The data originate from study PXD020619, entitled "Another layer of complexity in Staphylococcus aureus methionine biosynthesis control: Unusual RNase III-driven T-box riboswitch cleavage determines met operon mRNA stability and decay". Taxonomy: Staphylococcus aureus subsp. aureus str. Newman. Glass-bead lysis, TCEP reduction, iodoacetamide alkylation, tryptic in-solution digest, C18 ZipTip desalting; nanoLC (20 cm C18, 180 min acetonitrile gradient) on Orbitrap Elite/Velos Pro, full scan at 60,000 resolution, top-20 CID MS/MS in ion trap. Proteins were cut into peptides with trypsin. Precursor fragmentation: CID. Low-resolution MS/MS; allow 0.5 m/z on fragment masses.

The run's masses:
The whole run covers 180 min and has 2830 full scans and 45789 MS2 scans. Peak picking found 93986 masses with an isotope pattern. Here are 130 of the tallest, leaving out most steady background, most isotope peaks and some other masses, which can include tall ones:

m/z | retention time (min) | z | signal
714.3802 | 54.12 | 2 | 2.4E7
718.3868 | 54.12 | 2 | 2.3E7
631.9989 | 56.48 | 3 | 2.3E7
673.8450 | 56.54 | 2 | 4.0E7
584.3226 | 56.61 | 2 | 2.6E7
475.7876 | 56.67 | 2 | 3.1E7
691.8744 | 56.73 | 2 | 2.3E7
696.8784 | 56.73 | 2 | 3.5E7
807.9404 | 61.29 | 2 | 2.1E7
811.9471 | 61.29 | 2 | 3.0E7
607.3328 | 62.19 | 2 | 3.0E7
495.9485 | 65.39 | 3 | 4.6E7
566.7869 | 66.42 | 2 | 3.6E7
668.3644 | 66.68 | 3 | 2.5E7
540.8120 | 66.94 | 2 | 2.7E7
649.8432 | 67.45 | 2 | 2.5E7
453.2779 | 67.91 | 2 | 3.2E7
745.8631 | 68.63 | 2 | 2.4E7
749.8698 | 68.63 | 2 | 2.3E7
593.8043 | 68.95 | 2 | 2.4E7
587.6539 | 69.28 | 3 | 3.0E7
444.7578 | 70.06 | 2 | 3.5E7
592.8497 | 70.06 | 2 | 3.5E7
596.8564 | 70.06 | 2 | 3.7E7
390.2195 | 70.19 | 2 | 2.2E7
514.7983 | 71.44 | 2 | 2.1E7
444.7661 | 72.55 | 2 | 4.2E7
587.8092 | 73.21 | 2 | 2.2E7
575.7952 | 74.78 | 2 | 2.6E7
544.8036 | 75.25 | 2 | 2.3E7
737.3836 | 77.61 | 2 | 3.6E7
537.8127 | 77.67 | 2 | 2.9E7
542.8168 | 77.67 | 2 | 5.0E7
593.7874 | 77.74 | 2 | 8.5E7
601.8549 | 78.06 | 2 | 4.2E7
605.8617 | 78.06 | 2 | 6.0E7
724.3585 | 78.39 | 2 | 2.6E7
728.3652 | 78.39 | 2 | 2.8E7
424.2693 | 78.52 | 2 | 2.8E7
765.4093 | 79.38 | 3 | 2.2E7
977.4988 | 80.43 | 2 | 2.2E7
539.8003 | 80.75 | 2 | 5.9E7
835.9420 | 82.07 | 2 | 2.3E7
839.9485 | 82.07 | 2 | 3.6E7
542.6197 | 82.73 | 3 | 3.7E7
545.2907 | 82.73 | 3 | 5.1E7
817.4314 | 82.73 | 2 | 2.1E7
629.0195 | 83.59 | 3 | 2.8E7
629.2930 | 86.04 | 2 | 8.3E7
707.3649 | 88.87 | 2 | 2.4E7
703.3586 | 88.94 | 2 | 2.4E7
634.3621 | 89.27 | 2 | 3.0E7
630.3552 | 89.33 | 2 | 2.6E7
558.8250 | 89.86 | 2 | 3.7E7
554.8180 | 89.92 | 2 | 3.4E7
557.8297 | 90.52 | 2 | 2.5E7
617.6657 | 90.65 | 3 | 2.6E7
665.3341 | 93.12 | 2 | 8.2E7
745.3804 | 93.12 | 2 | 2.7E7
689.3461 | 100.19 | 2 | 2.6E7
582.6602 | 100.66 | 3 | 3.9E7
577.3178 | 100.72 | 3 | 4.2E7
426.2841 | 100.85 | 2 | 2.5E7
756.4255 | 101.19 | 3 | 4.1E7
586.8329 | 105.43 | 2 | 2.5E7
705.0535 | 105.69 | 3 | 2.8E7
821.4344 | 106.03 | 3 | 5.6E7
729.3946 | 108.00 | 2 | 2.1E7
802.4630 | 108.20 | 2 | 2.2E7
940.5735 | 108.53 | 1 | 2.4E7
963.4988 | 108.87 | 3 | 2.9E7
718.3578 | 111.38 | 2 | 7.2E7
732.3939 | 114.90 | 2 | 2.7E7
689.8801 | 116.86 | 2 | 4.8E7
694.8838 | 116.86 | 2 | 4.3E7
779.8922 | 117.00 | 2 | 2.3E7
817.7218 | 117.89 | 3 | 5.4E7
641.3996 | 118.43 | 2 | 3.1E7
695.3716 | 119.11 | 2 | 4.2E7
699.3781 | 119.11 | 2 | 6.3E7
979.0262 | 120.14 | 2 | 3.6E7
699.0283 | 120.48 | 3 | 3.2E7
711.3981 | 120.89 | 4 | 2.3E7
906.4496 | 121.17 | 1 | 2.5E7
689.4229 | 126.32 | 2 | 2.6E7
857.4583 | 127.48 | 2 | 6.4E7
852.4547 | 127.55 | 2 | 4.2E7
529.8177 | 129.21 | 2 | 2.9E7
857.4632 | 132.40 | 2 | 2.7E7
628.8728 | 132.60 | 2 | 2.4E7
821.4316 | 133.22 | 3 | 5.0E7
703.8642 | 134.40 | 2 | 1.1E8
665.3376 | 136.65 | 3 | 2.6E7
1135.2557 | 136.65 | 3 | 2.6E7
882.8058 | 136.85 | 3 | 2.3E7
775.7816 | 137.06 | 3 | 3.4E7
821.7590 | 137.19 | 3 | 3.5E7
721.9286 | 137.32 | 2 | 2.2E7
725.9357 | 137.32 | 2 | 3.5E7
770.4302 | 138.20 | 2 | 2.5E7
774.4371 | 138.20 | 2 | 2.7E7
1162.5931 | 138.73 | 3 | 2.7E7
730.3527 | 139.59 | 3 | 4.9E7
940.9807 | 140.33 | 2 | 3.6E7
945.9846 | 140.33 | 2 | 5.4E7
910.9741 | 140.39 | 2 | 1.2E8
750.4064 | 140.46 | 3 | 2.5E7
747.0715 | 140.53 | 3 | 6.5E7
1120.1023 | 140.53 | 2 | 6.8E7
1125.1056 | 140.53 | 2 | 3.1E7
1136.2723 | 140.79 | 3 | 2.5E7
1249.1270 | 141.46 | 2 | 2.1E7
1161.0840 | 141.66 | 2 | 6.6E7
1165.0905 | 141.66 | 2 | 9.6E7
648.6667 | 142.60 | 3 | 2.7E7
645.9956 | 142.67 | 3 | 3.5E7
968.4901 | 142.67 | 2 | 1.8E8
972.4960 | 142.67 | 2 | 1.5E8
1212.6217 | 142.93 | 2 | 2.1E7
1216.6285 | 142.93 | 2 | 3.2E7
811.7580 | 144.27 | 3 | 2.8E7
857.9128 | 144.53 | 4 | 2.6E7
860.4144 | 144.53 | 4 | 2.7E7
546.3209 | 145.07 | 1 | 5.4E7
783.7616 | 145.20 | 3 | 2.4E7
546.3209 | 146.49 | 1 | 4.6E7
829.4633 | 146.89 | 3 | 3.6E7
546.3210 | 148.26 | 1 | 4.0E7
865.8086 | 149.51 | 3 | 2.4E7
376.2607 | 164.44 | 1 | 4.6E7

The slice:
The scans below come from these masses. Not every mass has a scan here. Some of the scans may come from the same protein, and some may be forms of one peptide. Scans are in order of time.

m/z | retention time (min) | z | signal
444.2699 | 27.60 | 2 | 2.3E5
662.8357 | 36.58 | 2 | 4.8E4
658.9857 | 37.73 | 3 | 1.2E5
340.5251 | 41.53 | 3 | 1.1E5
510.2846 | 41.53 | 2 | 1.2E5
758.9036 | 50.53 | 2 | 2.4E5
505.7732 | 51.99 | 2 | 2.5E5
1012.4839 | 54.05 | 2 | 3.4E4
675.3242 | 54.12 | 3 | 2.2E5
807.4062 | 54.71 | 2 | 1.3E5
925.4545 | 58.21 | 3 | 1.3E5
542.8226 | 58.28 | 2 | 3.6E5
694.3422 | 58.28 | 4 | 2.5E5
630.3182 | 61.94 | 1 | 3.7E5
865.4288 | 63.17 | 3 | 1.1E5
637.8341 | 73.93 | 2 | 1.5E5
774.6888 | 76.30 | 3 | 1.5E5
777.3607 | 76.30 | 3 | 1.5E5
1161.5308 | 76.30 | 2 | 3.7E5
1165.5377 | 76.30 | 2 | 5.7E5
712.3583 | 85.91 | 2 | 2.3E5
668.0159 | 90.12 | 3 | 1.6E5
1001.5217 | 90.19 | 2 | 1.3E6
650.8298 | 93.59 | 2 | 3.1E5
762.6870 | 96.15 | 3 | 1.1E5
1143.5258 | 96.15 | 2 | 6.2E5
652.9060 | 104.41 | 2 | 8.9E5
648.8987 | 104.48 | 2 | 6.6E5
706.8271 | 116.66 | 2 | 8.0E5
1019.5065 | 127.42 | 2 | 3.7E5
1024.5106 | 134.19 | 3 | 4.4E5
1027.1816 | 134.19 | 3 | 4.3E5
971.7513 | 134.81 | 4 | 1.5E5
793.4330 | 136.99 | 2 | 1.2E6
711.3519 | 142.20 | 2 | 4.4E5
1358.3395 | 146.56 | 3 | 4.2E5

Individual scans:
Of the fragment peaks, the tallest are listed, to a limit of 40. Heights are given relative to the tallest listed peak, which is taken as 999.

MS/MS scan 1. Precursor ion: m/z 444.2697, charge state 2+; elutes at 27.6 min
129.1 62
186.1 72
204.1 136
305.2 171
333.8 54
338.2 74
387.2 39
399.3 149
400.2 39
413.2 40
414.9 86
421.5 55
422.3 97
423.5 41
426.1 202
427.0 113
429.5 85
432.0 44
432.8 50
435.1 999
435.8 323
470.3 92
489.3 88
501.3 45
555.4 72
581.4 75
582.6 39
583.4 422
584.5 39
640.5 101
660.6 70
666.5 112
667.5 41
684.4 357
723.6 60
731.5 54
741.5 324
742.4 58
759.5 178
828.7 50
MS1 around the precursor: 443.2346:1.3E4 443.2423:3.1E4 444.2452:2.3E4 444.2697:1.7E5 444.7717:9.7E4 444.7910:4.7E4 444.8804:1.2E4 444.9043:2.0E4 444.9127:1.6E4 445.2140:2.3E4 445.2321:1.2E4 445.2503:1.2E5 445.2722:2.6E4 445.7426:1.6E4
Call: RIEALTGK (prob. 99%)
From: Alanine--tRNA ligase (alaS, A6QHF9)
Explained peaks: 204.1 [y2], 305.2 [y3], 489.3 [y5], 731.5 [y7], 399.3 [b3], 470.3 [b4], 583.4 [b5], 684.4 [b6], 741.5 [b7], 186.1 [y2-18], 666.5 [b6-18], 723.6 [b7-18], 555.4 [a5], 435.1 [precursor-18^2+], 584.5 [b5 isotope], 742.4 [b7 isotope]

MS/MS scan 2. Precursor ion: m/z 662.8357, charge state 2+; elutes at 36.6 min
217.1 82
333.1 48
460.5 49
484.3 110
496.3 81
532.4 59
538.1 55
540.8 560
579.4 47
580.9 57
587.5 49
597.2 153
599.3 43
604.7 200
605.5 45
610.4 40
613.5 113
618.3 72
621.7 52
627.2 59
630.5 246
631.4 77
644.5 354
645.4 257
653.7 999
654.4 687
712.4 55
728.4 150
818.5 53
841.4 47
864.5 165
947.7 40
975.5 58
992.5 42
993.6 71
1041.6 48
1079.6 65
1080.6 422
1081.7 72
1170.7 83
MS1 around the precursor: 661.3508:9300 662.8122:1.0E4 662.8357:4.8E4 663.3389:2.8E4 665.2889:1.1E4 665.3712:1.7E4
Call: MISEK(+8)DESIEK(+8) (prob. 99%)
From: Uncharacterized protein (NWMN_2283, A0A0H3KA78)
Explained peaks: 484.3 [y4], 613.5 [y5], 728.4 [y6], 864.5 [y7], 993.6 [y8], 1080.6 [y9], 540.8 [y9^2+], 712.4 [b6], 841.4 [b7], 1041.6 [b9], 1170.7 [b10], 975.5 [y8-18], 579.4 [b5-18], 217.1 [a2], 597.2 [y10^2+ or b5], 653.7 [precursor-18^2+], 1081.7 [y9 isotope]

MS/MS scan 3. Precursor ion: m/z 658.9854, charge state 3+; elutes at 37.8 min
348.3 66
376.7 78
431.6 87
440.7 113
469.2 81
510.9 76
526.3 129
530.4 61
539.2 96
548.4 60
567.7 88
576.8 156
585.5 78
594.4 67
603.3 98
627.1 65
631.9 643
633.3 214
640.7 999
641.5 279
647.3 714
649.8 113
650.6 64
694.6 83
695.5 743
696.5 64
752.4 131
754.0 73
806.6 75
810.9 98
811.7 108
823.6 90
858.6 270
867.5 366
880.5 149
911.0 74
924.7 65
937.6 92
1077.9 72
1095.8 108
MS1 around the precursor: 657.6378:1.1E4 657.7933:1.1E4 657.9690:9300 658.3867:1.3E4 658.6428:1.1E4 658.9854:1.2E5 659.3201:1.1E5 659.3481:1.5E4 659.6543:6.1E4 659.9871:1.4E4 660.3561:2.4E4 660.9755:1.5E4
Call: GGGR(+10)PDMAQGGGTQPENISK(+8) (prob. 99%)
From: Alanine--tRNA ligase (alaS, A6QHF9)
Explained peaks: 695.5 [y6], 348.3 [y6^2+], 823.6 [y7], 924.7 [y8], 1095.8 [y11], 548.4 [y11^2+], 752.4 [b8], 880.5 [b9], 440.7 [b9^2+], 937.6 [b10], 526.3 [b12^2+], 576.8 [b13^2+], 754.0 [b16^2+], 867.5 [b18^2+], 911.0 [b19^2+], 806.6 [y7-17], 510.9 [y10-18^2+], 631.9 [b14-18^2+], 858.6 [b18-18^2+], 696.5 [y6 isotope]

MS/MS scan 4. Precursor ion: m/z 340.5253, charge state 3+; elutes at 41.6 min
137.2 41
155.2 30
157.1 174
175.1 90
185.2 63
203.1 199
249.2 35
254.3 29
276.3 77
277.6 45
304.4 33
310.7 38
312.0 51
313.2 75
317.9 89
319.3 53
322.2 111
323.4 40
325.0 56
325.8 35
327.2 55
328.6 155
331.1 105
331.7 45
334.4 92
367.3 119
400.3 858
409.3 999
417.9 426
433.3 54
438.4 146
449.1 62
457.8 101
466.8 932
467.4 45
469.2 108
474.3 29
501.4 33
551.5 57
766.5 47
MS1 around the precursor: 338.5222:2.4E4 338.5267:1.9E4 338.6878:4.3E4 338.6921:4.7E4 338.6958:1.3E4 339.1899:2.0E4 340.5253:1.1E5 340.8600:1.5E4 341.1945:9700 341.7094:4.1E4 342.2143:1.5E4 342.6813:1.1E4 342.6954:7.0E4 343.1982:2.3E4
Call: SDEHIALVK(+8) (prob. 99%)
From: Aconitate hydratase A (acnA, P63433)
Explained peaks: 155.2 [y1], 254.3 [y2], 367.3 [y3], 438.4 [y4], 551.5 [y5], 276.3 [y5^2+], 409.3 [y7^2+], 466.8 [y8^2+], 203.1 [b2], 469.2 [b4], 327.2 [b6^2+], 766.5 [b7], 433.3 [b8^2+], 137.2 [y1-18], 400.3 [y7-18^2+], 457.8 [y8-18^2+], 185.2 [b2-18], 175.1 [a2]

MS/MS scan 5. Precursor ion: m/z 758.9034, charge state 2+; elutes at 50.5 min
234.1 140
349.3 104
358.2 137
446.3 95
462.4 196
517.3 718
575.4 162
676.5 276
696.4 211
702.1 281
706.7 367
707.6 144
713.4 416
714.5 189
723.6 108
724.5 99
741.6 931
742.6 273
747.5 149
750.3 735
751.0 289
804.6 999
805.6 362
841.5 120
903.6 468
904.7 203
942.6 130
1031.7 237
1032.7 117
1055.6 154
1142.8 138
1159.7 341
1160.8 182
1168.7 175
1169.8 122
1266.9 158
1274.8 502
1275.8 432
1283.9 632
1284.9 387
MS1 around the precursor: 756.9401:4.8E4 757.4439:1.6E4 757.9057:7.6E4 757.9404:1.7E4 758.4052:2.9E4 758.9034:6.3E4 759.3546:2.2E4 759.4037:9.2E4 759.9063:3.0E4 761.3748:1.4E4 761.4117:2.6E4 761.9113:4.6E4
Call: NKDQQVGATILDSK (prob. 99%)
From: Penicillin binding protein 2 (pbpB, A0A0H3KCS5)
Explained peaks: 349.3 [y3], 462.4 [y4], 575.4 [y5], 676.5 [y6], 747.5 [y7], 804.6 [y8], 903.6 [y9], 1031.7 [y10], 1159.7 [y11], 1274.8 [y12], 702.1 [y13^2+], 358.2 [b3], 713.4 [b6], 841.5 [b8], 942.6 [b9], 1055.6 [b10], 1168.7 [b11], 1283.9 [b12], 1142.8 [y11-17], 696.4 [b6-17], 750.3 [precursor-18^2+], 714.5 [b6 isotope], 805.6 [y8 isotope], 904.7 [y9 isotope], 1032.7 [y10 isotope], 1160.8 [y11 isotope], 1169.8 [b11 isotope], 1275.8 [y12 isotope], 1284.9 [b12 isotope]

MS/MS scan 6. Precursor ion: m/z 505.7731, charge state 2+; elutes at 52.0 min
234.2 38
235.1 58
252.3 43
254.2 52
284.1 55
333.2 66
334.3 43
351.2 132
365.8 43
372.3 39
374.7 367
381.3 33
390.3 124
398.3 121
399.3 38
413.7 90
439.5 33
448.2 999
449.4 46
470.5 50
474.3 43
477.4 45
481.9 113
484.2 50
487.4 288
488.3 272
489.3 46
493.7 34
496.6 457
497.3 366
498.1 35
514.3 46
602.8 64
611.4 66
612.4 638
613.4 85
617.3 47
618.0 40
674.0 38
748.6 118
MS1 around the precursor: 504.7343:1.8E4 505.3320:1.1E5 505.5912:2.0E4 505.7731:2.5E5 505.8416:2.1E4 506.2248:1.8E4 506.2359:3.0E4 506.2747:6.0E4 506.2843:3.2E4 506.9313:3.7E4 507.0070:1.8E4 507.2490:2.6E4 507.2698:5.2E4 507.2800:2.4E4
Call: DFK(+8)DVVNR(+10) (prob. 99%)
From: Penicillin binding protein 2 (pbpB, A0A0H3KCS5)
Explained peaks: 398.3 [y3], 497.3 [y4], 612.4 [y5], 748.6 [y6], 374.7 [y6^2+], 448.2 [y7^2+], 399.3 [b3], 514.3 [b4], 613.4 [b5], 413.7 [b7^2+], 235.1 [a2], 496.6 [precursor-18^2+], 498.1 [y4 isotope]

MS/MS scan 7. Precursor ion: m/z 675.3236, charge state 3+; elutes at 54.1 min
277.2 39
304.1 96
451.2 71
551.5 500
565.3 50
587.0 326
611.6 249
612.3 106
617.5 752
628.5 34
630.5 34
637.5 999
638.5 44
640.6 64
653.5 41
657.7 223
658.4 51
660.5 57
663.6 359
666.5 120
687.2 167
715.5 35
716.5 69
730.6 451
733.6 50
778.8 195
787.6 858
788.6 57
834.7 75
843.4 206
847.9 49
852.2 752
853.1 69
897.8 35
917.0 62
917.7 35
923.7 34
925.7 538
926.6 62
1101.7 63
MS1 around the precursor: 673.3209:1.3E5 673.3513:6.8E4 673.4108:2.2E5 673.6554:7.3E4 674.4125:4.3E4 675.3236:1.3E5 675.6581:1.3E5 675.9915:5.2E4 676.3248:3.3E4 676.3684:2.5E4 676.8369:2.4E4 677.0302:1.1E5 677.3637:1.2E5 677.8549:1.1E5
Call: SSFENSVTAPAGNQGHGLDK(+8) (prob. 90%)
From: Aconitate hydratase A (acnA, P63433)
Explained peaks: 1101.7 [y11], 551.5 [y11^2+], 587.0 [y12^2+], 637.5 [y13^2+], 730.6 [y15^2+], 787.6 [y16^2+], 925.7 [y18^2+], 617.5 [y18^3+], 451.2 [b4], 565.3 [b5], 628.5 [y13-18^2+], 611.6 [y18-18^3+], 304.1 [b3-18], 715.5 [b15-18^2+], 687.2 [y14^2+ or b14-18^2+], 778.8 [y16-18^2+ or y16-17^2+], 843.4 [y17-17^2+ or y17-18^2+], 852.2 [y17^2+ or b8]

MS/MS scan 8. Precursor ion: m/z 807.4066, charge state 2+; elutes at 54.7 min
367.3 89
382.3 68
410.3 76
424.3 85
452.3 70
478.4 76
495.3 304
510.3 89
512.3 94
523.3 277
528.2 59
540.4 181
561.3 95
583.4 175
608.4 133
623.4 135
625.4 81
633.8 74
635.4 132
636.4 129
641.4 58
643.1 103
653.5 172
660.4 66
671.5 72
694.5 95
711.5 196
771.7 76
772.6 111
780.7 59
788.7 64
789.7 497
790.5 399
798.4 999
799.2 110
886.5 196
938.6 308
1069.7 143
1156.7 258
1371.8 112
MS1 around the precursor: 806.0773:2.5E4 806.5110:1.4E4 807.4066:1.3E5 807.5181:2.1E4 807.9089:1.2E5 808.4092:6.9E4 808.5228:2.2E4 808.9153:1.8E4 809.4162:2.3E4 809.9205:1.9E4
Call: QNSQSMQVQSEVLK(+8) (prob. 99%)
From: Alanine--tRNA ligase (alaS, A6QHF9)
Explained peaks: 367.3 [y3], 583.4 [y5], 711.5 [y6], 938.6 [y8], 1069.7 [y9], 1156.7 [y10], 643.1 [y11^2+], 1371.8 [y12], 478.4 [y4-18], 694.5 [y6-17], 528.2 [b5-17], 886.5 [b8-17], 798.4 [precursor-18^2+]

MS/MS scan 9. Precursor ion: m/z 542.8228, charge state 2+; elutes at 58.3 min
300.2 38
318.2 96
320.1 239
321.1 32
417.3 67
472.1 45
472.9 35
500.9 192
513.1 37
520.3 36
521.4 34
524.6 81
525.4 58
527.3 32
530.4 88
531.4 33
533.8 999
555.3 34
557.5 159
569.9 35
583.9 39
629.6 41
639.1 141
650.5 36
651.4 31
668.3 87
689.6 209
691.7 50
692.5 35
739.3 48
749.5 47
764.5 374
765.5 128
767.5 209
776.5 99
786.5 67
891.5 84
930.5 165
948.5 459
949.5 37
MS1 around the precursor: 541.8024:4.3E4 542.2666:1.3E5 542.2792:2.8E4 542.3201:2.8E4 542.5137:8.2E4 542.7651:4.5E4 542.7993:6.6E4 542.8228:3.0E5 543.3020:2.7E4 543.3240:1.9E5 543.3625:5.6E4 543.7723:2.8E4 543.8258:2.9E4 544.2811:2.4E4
Call: K(+8)GDFVIVYK(+8) (prob. 99%)
From: Uncharacterized protein (NWMN_2283, A0A0H3KA78)
Explained peaks: 318.2 [y2], 417.3 [y3], 530.4 [y4], 776.5 [y6], 891.5 [y7], 948.5 [y8], 555.3 [b5], 767.5 [b7], 930.5 [b8], 300.2 [y2-18], 650.5 [b6-18], 749.5 [b7-18], 527.3 [a5], 533.8 [precursor-18^2+], 531.4 [y4 isotope], 949.5 [y8 isotope]

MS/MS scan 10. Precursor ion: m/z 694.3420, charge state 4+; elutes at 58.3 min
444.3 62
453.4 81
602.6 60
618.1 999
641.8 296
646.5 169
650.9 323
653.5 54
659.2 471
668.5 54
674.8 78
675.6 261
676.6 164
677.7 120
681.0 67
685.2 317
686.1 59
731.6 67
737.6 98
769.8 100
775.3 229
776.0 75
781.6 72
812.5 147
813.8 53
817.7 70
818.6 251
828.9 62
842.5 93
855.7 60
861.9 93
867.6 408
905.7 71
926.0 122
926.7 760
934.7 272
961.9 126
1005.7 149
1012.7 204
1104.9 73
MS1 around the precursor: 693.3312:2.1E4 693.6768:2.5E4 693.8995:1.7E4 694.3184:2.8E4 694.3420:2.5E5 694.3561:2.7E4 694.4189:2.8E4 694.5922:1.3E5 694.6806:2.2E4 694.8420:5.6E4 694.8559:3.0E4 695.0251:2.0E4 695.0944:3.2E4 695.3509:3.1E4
Relative to scan 7, this peptide measures about 750.39 Da heavier. Shifted by that mass, divided by the ion's charge: that scan's y11^2+ to 926.7 (y17^2+ here), y12^2+ to 961.9 (y18^2+ here), y13^2+ to 1012.7 (y19^2+ here), y18^3+ to 867.6 (y24^3+ here).
Call: SSFENSVTAPAGNQGHGLDK(+8)SEFDK(+8)K(+8) (prob. 90%)
From: Aconitate hydratase A (acnA, P63433)
Explained peaks: 453.4 [y7^2+], 813.8 [y14^2+], 842.5 [y15^2+], 926.7 [y17^2+], 618.1 [y17^3+], 961.9 [y18^2+], 641.8 [y18^3+], 1012.7 [y19^2+], 675.6 [y19^3+], 737.6 [y21^3+], 818.6 [y23^3+], 867.6 [y24^3+], 812.5 [b17-18^2+ or y23-18^3+]

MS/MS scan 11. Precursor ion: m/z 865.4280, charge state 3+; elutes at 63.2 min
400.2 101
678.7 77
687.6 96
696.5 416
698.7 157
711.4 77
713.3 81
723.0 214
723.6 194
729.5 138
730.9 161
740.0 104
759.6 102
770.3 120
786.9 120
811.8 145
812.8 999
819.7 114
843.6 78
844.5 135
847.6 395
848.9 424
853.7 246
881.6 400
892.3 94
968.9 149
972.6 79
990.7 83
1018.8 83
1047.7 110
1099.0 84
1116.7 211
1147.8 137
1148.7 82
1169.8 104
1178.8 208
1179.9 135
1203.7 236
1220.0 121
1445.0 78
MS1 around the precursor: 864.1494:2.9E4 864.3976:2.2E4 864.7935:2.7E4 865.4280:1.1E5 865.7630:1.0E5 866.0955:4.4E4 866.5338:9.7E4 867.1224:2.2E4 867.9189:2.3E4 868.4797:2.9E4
Call: R(+10)PSSVSGSIPSINVSGSQDNNTTNR(+10) (prob. 90%)
From: Penicillin binding protein 2 (pbpB, A0A0H3KCS5)
Explained peaks: 729.5 [y6], 844.5 [y7], 972.6 [y8], 1116.7 [y10], 1203.7 [y11], 881.6 [b9], 1178.8 [b12], 696.5 [b14^2+], 740.0 [b15^2+], 990.7 [b20^2+], 711.4 [y6-18], 687.6 [b14-18^2+], 759.6 [b16-18^2+], 1047.7 [b21^2+ or b11-18], 1179.9 [b12 isotope]

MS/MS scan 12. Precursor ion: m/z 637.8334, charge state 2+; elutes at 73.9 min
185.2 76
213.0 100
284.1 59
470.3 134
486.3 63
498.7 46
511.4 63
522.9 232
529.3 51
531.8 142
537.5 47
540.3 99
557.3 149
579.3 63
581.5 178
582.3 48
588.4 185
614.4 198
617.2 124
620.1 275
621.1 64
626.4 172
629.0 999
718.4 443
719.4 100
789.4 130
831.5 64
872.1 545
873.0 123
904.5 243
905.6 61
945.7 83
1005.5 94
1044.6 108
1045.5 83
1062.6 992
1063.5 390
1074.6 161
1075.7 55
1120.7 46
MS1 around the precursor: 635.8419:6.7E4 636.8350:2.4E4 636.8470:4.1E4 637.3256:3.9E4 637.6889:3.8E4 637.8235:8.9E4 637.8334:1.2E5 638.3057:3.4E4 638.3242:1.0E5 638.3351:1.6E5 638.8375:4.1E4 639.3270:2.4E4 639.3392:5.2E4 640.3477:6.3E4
Call: VIGTDYDNIVR(+10) (prob. 99%)
From: UDP-N-acetylglucosamine 2-epimerase (non-hydrolyzing) (capP, A0A0H3KDG3)
Explained peaks: 284.1 [y2], 511.4 [y4], 626.4 [y5], 789.4 [y6], 904.5 [y7], 1005.5 [y8], 1062.6 [y9], 531.8 [y9^2+], 588.4 [y10^2+], 486.3 [b5], 1044.6 [y9-18], 522.9 [y9-18^2+], 579.3 [y10-18^2+], 629.0 [precursor-18^2+], 905.6 [y7 isotope], 1063.5 [y9 isotope]

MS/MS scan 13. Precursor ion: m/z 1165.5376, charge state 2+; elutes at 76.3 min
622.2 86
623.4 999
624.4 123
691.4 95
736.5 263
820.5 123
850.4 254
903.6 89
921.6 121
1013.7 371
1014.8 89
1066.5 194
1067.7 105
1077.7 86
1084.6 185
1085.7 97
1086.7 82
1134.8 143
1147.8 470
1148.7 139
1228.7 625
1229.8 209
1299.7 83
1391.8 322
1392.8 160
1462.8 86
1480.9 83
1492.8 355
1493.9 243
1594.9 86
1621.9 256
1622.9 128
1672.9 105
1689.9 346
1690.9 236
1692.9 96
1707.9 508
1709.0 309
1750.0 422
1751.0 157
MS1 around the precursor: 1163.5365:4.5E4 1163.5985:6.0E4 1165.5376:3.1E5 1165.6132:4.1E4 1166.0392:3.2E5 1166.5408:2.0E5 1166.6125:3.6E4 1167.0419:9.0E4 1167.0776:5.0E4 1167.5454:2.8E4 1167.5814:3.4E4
Call: TGTGTYGAETYSQYNLPDNAAK(+8) (prob. 99%)
From: Penicillin binding protein 2 (pbpB, A0A0H3KCS5)
Explained peaks: 623.4 [y6], 736.5 [y7], 1013.7 [y9], 1228.7 [y11], 1391.8 [y12], 1492.8 [y13], 1621.9 [y14], 1692.9 [y15], 1750.0 [y16], 1594.9 [b15], 1707.9 [b16], 1077.7 [y20-18^2+], 691.4 [b8-18], 820.5 [b9-18], 921.6 [b10-18], 1084.6 [b11-18], 1299.7 [b13-18], 1462.8 [b14-18], 1689.9 [b16-18], 624.4 [y6 isotope], 1014.8 [y9 isotope], 1085.7 [b11-18 isotope], 1229.8 [y11 isotope], 1392.8 [y12 isotope], 1493.9 [y13 isotope], 1622.9 [y14 isotope], 1709.0 [b16 isotope], 1751.0 [y16 isotope]

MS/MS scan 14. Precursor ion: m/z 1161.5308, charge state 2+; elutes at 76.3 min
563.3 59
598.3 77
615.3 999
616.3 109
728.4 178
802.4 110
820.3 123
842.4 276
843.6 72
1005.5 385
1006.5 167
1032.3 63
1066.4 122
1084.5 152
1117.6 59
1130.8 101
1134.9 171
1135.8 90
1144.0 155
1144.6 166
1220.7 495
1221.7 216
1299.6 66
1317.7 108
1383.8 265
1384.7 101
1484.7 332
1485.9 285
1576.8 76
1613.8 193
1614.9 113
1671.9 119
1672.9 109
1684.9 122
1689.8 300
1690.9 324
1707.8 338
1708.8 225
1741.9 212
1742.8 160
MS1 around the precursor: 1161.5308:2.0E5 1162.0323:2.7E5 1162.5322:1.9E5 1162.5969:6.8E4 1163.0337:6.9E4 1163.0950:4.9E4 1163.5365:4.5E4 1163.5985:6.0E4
Compared with scan 13, the neutral mass is about 8.01 Da lighter. The peaks in common include that scan's b16. Shifted by that mass: scan 13's y6 to 615.3, y7 to 728.4, y9 to 1005.5, y11 to 1220.7, y12 to 1383.8.
Call: TGTGTYGAETYSQYNLPDNAAK (prob. 99%)
From: Penicillin binding protein 2 (pbpB, A0A0H3KCS5)
Explained peaks: 615.3 [y6], 728.4 [y7], 842.4 [y8], 1005.5 [y9], 1220.7 [y11], 1383.8 [y12], 1484.7 [y13], 1613.8 [y14], 1684.9 [y15], 1741.9 [y16], 1032.3 [y19^2+], 1317.7 [b13], 1707.8 [b16], 598.3 [y6-17], 563.3 [b6-18], 820.3 [b9-18], 1084.5 [b11-18], 1299.6 [b13-18], 1576.8 [b15-18], 1689.8 [b16-18], 616.3 [y6 isotope], 843.6 [y8 isotope], 1006.5 [y9 isotope], 1221.7 [y11 isotope], 1384.7 [y12 isotope], 1485.9 [y13 isotope], 1614.9 [y14 isotope], 1690.9 [b16-18 isotope], 1708.8 [b16 isotope], 1742.8 [y16 isotope]

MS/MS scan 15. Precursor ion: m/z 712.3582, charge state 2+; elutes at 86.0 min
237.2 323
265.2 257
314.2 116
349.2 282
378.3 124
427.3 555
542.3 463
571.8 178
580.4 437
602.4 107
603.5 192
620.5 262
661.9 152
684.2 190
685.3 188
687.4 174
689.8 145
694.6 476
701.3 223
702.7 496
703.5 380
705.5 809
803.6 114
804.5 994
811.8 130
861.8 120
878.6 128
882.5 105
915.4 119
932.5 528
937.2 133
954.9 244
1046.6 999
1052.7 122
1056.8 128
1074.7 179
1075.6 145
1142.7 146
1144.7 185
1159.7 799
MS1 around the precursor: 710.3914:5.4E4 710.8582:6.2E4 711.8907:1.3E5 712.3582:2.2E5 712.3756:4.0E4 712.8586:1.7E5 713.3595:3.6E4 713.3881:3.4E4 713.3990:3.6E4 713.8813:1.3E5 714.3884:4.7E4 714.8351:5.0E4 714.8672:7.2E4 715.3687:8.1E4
Call: TYLNQVYDIER(+10) (prob. 99%)
From: DNA mismatch repair protein MutS (mutS, A6QGJ4)
Explained peaks: 314.2 [y2], 427.3 [y3], 542.3 [y4], 705.5 [y5], 804.5 [y6], 932.5 [y7], 1046.6 [y8], 1159.7 [y9], 580.4 [y9^2+], 661.9 [y10^2+], 265.2 [b2], 378.3 [b3], 620.5 [b5], 882.5 [b7], 687.4 [y5-18], 1142.7 [y9-17], 602.4 [b5-18], 603.5 [b5-17], 237.2 [a2]

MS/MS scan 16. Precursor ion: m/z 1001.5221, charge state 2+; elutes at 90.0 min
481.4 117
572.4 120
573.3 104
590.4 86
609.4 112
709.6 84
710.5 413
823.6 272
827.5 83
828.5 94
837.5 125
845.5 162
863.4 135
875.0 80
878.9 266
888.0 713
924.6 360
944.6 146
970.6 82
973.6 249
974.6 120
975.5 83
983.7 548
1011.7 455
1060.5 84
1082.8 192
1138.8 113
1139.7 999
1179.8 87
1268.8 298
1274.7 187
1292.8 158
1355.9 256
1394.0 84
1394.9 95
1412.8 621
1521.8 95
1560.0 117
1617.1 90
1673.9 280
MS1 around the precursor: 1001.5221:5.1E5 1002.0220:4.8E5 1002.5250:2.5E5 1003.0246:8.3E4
Call: NLTGGFGSEGASTLTQQVVK(+8) (prob. 99%)
From: Penicillin binding protein 2 (pbpB, A0A0H3KCS5)
Explained peaks: 481.4 [y4], 609.4 [y5], 710.5 [y6], 823.6 [y7], 924.6 [y8], 1011.7 [y9], 1082.8 [y10], 1139.7 [y11], 1268.8 [y12], 1355.9 [y13], 1412.8 [y14], 1560.0 [y15], 1673.9 [y17], 837.5 [y17^2+], 888.0 [y18^2+], 944.6 [y19^2+], 590.4 [b6], 863.4 [b9], 1292.8 [b14], 1521.8 [b16], 875.0 [b18^2+], 828.5 [y17-18^2+], 572.4 [b6-18], 845.5 [b9-18], 1060.5 [b12-18], 1274.7 [b14-18]

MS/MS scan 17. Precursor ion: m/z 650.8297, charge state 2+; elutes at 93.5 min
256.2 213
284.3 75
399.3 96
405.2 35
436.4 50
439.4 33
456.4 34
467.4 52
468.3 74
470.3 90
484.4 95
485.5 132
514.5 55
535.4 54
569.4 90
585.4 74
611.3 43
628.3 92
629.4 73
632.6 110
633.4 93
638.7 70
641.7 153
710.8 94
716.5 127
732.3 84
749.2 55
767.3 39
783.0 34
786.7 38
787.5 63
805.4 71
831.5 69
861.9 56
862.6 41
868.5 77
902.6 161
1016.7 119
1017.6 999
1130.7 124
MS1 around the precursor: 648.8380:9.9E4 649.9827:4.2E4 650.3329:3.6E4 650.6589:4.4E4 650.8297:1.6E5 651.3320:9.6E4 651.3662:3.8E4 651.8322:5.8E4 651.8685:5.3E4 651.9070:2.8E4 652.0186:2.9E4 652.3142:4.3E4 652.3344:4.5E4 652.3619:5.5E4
Call: LGLDDEINFEK(+8) (prob. 98%)
From: DUS-like FMN-binding domain-containing protein (CV021_04255, A0A7Z1N594)
Explained peaks: 787.5 [y6], 902.6 [y7], 1017.6 [y8], 1130.7 [y9], 399.3 [b4], 514.5 [b5], 585.4 [y10-18^2+], 641.7 [precursor-18^2+]

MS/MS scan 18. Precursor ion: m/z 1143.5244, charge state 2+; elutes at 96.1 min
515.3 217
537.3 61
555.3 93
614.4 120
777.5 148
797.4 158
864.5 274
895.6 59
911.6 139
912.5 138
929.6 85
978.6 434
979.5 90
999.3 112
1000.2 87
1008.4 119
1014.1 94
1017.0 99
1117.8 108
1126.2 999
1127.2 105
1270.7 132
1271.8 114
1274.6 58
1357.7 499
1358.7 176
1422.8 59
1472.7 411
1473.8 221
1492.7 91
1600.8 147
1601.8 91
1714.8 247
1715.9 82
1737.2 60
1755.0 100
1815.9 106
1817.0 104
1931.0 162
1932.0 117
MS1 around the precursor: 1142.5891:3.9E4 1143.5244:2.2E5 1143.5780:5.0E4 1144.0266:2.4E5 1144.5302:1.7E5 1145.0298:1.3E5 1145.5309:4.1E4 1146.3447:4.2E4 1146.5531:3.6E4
Call: QNIDTNQDSEYNSYVNFVK(+8) (prob. 99%)
From: Penicillin binding protein 2 (pbpB, A0A0H3KCS5)
Explained peaks: 515.3 [y4], 614.4 [y5], 777.5 [y6], 864.5 [y7], 978.6 [y8], 1270.7 [y10], 1357.7 [y11], 1472.7 [y12], 1600.8 [y13], 1714.8 [y14], 1815.9 [y15], 1931.0 [y16], 929.6 [b8], 1422.8 [b12], 555.3 [b5-17], 797.4 [b7-17], 911.6 [b8-18], 1492.7 [b13-17], 979.5 [y8 isotope], 1271.8 [y10 isotope], 1358.7 [y11 isotope], 1473.8 [y12 isotope], 1601.8 [y13 isotope], 1715.9 [y14 isotope], 1817.0 [y15 isotope], 1932.0 [y16 isotope]

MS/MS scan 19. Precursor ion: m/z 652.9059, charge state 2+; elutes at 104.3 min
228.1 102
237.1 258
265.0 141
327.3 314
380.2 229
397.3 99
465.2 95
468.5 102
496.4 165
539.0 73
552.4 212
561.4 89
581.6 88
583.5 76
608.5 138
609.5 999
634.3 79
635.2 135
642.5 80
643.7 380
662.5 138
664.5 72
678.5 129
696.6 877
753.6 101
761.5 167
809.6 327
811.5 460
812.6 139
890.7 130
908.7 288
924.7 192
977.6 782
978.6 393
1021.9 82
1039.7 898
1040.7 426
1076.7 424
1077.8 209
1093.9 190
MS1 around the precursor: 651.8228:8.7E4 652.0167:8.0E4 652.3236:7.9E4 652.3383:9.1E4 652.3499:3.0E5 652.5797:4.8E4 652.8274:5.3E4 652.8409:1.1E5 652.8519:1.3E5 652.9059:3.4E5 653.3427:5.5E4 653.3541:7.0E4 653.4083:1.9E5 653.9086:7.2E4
Call: GLLIVLSGPSGVGK(+8) (prob. 99%)
From: Guanylate kinase (gmk, P65219)
Explained peaks: 552.4 [y6], 809.6 [y9], 908.7 [y10], 1021.9 [y11], 397.3 [b4], 496.4 [b5], 753.6 [b8], 1093.9 [b12], 468.5 [a5], 581.6 [a6], 609.5 [y7 or b6], 678.5 [b7-18 or y8-18], 696.6 [y8 or b7], 643.7 [precursor-18^2+]

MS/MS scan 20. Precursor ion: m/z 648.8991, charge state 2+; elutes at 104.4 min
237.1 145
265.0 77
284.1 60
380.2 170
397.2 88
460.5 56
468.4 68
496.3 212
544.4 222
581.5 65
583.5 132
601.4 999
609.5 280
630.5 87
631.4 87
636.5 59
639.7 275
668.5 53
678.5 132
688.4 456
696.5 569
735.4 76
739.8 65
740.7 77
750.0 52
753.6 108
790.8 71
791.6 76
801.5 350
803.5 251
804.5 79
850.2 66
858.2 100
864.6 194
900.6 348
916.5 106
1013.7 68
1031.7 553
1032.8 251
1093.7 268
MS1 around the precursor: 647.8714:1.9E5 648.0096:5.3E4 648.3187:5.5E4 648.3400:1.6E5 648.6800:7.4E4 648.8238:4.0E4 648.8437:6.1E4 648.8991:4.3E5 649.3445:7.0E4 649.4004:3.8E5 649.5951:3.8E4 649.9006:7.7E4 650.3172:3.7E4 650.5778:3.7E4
Compared with scan 19, this peptide measures about 8.01 Da lighter. Shared peaks include scan 19's b4, b5, b8 and b12. Shifted by that mass: scan 19's y6 to 544.4, y9 to 801.5, y10 to 900.6, y11 to 1013.7.
Call: GLLIVLSGPSGVGK (prob. 99%)
From: Guanylate kinase (gmk, P65219)
Explained peaks: 544.4 [y6], 601.4 [y7], 688.4 [y8], 801.5 [y9], 900.6 [y10], 1013.7 [y11], 284.1 [b3], 397.2 [b4], 496.3 [b5], 609.5 [b6], 696.5 [b7], 753.6 [b8], 1093.7 [b12], 678.5 [b7-18], 735.4 [b8-18], 468.4 [a5], 581.5 [a6], 668.5 [a7], 639.7 [precursor-18^2+]

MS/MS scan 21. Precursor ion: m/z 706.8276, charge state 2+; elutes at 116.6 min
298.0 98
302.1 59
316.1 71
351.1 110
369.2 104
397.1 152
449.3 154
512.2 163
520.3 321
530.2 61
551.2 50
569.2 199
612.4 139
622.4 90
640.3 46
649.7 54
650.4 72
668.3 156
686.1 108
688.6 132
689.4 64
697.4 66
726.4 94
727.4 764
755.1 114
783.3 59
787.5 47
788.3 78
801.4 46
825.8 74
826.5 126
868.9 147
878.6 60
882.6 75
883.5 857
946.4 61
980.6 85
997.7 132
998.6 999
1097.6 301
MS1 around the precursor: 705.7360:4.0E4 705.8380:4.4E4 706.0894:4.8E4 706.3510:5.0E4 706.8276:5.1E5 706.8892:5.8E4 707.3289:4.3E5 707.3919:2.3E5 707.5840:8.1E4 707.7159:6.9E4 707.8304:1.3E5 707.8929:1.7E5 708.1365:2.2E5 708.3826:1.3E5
Call: EGEVDGVDYFFK(+8) (prob. 99%)
From: Guanylate kinase (gmk, P65219)
Explained peaks: 302.1 [y2], 449.3 [y3], 612.4 [y4], 727.4 [y5], 826.5 [y6], 883.5 [y7], 998.6 [y8], 1097.6 [y9], 316.1 [b3], 530.2 [b5], 801.4 [b8], 980.6 [y8-18], 397.1 [b4-18], 512.2 [b5-18], 569.2 [b6-18], 668.3 [b7-18], 783.3 [b8-18], 946.4 [b9-18]

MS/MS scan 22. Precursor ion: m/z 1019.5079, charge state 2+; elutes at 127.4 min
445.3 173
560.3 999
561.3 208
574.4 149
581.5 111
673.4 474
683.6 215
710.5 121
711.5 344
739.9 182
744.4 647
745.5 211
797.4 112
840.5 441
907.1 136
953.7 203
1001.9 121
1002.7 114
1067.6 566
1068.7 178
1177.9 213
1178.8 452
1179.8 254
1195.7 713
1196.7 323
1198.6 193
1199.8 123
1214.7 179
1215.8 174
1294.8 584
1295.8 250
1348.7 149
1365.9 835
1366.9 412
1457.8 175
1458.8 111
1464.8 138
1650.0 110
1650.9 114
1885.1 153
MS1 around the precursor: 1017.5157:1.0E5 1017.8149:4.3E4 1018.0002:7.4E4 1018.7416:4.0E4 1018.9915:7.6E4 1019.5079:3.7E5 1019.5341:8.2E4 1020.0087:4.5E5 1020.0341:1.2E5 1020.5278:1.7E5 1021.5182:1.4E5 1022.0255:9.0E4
Call: no reliable match

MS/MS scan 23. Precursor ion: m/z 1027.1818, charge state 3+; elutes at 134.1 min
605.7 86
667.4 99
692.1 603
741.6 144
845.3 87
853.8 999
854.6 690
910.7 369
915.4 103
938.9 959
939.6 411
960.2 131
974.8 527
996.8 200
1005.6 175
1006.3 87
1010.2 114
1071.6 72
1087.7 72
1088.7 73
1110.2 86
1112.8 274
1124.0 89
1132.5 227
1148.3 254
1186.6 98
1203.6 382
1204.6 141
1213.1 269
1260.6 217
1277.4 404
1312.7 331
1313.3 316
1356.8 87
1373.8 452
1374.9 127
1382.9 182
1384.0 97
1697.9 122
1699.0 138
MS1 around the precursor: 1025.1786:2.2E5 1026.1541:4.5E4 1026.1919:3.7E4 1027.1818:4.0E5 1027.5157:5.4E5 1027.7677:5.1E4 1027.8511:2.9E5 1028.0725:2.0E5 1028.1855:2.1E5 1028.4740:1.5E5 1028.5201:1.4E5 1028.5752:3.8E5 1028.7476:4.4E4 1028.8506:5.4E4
Call: DLNLAEEAYLAGLPQVPNNYNIYDHPK(+8) (prob. 90%)
From: Penicillin binding protein 2 (pbpB, A0A0H3KCS5)
Explained peaks: 667.4 [y5], 1382.9 [y11], 692.1 [y11^2+], 741.6 [y12^2+], 853.8 [y14^2+], 910.7 [y15^2+], 938.9 [y16^2+], 974.8 [y17^2+], 1112.8 [y19^2+], 1148.3 [y20^2+], 1213.1 [y21^2+], 1277.4 [y22^2+], 1312.7 [y23^2+], 1132.5 [b10], 1203.6 [b11], 1260.6 [b12], 1373.8 [b13], 1697.9 [b16], 1186.6 [b11-17], 1204.6 [b11 isotope], 1374.9 [b13 isotope], 1384.0 [y11 isotope], 1699.0 [b16 isotope]

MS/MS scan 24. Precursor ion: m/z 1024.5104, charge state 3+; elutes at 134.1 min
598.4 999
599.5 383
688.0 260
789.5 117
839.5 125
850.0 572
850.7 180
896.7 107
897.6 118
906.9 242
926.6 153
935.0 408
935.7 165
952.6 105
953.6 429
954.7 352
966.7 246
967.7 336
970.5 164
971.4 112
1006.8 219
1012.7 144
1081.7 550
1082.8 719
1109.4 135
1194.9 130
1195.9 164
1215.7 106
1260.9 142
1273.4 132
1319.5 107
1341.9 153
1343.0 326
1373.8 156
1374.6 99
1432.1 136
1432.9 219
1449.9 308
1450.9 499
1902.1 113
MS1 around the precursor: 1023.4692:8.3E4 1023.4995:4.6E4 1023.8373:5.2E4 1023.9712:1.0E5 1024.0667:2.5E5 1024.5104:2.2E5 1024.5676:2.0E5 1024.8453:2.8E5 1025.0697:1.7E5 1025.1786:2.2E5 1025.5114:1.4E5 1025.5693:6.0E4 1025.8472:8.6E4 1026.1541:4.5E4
Relative to scan 23, this peptide measures about 8.01 Da lighter. The peaks in common include scan 23's b12 and b13. Shifted by that mass, divided by the ion's charge: that scan's y15^2+ to 906.9, y16^2+ to 935.0, y17^2+ to 970.5, y22^2+ to 1273.4.
Call: DLNLAEEAYLAGLPQVPNNYNIYDHPK (prob. 60%)
From: Penicillin binding protein 2 (pbpB, A0A0H3KCS5), if the peptide is right
Explained peaks: 906.9 [y15^2+], 935.0 [y16^2+], 970.5 [y17^2+], 1273.4 [y22^2+], 1260.9 [b12], 1373.8 [b13], 839.5 [b8-17]

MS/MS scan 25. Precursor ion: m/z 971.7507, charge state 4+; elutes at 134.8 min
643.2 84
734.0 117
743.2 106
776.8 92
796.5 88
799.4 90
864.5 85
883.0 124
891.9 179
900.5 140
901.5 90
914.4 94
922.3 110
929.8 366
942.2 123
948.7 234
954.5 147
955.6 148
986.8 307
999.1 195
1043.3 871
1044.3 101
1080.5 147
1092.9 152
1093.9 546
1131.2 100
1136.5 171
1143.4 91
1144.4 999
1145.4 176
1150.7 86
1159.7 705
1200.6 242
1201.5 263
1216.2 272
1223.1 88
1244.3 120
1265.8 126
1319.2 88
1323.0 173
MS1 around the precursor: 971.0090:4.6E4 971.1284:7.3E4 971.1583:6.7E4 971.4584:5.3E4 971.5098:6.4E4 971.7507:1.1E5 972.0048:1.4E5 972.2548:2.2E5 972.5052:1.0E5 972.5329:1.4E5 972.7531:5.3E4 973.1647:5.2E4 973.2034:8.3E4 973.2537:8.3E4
Call: VTHFNDEATLLNEITTINPNEVVINDNISDNLK(+8)R(+10) (prob. 60%)
From: DNA mismatch repair protein MutS (mutS, A6QGJ4), if the peptide is right
Explained peaks: 929.8 [y16^2+], 986.8 [y17^2+], 1043.3 [y18^2+], 1093.9 [y19^2+], 1144.4 [y20^2+], 1200.6 [y21^2+], 914.4 [b8], 799.4 [b14^2+], 900.5 [b16^2+]

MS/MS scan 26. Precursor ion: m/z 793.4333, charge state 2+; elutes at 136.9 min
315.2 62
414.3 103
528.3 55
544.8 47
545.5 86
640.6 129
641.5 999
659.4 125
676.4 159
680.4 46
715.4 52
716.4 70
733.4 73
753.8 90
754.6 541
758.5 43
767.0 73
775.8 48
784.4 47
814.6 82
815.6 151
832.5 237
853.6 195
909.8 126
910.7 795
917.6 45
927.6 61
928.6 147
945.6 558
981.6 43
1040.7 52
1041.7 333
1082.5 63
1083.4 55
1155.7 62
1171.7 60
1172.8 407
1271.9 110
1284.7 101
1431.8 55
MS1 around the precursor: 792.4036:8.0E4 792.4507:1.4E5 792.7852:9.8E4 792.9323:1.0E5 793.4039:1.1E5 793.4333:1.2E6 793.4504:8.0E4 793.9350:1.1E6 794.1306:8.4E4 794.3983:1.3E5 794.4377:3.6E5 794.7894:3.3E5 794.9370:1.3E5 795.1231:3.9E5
Call: SNLVMMGVLPLEFK(+8) (prob. 99%)
From: Aconitate hydratase A (acnA, P63433)
Explained peaks: 641.5 [y5], 754.6 [y6], 853.6 [y7], 910.7 [y8], 1041.7 [y9], 1172.8 [y10], 1271.9 [y11], 315.2 [b3], 545.5 [b5], 676.4 [b6], 733.4 [b7], 832.5 [b8], 945.6 [b9], 1284.7 [b12], 1431.8 [b13], 528.3 [b5-17], 659.4 [b6-17], 715.4 [b7-18], 716.4 [b7-17], 814.6 [b8-18], 815.6 [b8-17], 927.6 [b9-18], 928.6 [b9-17], 917.6 [a9], 414.3 [b4 or y3-17], 784.4 [precursor-18^2+]

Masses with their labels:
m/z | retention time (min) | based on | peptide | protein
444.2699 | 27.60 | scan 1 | RIEALTGK | alaS
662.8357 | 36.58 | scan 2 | MISEK(+8)DESIEK(+8) | Uncharacterized protein (A0A0H3KA78)
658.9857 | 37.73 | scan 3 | GGGR(+10)PDMAQGGGTQPENISK(+8) | alaS
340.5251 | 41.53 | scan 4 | SDEHIALVK(+8) | acnA
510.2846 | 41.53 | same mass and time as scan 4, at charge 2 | SDEHIALVK(+8) | acnA
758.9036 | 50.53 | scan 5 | NKDQQVGATILDSK | pbpB
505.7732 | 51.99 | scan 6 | DFK(+8)DVVNR(+10) | pbpB
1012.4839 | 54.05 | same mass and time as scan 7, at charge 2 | SSFENSVTAPAGNQGHGLDK(+8) | acnA
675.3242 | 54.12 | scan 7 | SSFENSVTAPAGNQGHGLDK(+8) | acnA
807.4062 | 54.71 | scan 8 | QNSQSMQVQSEVLK(+8) | alaS
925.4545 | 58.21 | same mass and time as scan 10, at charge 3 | SSFENSVTAPAGNQGHGLDK(+8)SEFDK(+8)K(+8) | acnA
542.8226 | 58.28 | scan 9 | K(+8)GDFVIVYK(+8) | Uncharacterized protein (A0A0H3KA78)
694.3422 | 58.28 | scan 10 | SSFENSVTAPAGNQGHGLDK(+8)SEFDK(+8)K(+8) | acnA
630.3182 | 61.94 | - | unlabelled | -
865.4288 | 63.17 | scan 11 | R(+10)PSSVSGSIPSINVSGSQDNNTTNR(+10) | pbpB
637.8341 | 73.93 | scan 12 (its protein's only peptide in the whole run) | VIGTDYDNIVR(+10) | capP (rests on one peptide)
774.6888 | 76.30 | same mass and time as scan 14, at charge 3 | TGTGTYGAETYSQYNLPDNAAK | pbpB
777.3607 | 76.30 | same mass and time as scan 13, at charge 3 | TGTGTYGAETYSQYNLPDNAAK(+8) | pbpB
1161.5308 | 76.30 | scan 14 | TGTGTYGAETYSQYNLPDNAAK | pbpB
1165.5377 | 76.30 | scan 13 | TGTGTYGAETYSQYNLPDNAAK(+8) | pbpB
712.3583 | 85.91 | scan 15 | TYLNQVYDIER(+10) | mutS
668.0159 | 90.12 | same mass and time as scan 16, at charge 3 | NLTGGFGSEGASTLTQQVVK(+8) | pbpB
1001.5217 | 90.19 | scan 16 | NLTGGFGSEGASTLTQQVVK(+8) | pbpB
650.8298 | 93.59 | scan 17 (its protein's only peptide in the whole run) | LGLDDEINFEK(+8) | DUS-like FMN-binding domain-containing protein (A0A7Z1N594) (rests on one peptide)
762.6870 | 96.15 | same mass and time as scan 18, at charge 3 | QNIDTNQDSEYNSYVNFVK(+8) | pbpB
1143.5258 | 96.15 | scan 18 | QNIDTNQDSEYNSYVNFVK(+8) | pbpB
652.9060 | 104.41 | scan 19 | GLLIVLSGPSGVGK(+8) | gmk
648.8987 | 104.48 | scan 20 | GLLIVLSGPSGVGK | gmk
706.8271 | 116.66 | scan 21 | EGEVDGVDYFFK(+8) | gmk
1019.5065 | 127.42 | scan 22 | unlabelled | -
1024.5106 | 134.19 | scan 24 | DLNLAEEAYLAGLPQVPNNYNIYDHPK (uncertain) | pbpB, if the peptide is right
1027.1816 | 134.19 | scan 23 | DLNLAEEAYLAGLPQVPNNYNIYDHPK(+8) | pbpB
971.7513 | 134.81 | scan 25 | VTHFNDEATLLNEITTINPNEVVINDNISDNLK(+8)R(+10) (uncertain) | mutS, if the peptide is right
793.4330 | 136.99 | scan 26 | SNLVMMGVLPLEFK(+8) | acnA
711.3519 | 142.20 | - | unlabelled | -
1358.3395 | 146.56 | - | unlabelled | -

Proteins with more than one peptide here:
- Scans 1, 3 and 8: 3 peptides of Alanine--tRNA ligase (alaS, A6QHF9). These scans cover residues 437-450, 695-702 and 845-864 of its 876 residues.
- Scans 2 and 9: 2 peptides of Uncharacterized protein (NWMN_2283, A0A0H3KA78). These scans cover residues 50-60 and 74-82 of its 118 residues.
- Scans 4, 7, 10 and 26: 4 peptides of Aconitate hydratase A (acnA, P63433). These scans cover residues 333-341, 392-417 and 813-826 of its 901 residues.
- Scans 5, 6, 11, 13, 14, 16, 18 and 23: 7 peptides of Penicillin binding protein 2 (pbpB, A0A0H3KCS5). These scans cover residues 136-155, 218-244, 289-307, 355-368, 380-387, 584-605 and 665-689 of its 727 residues. Scan 24 may belong here too.
- Scans 19, 20 and 21: 2 peptides of Guanylate kinase (gmk, P65219). These scans cover residues 6-19 and 47-58 of its 207 residues.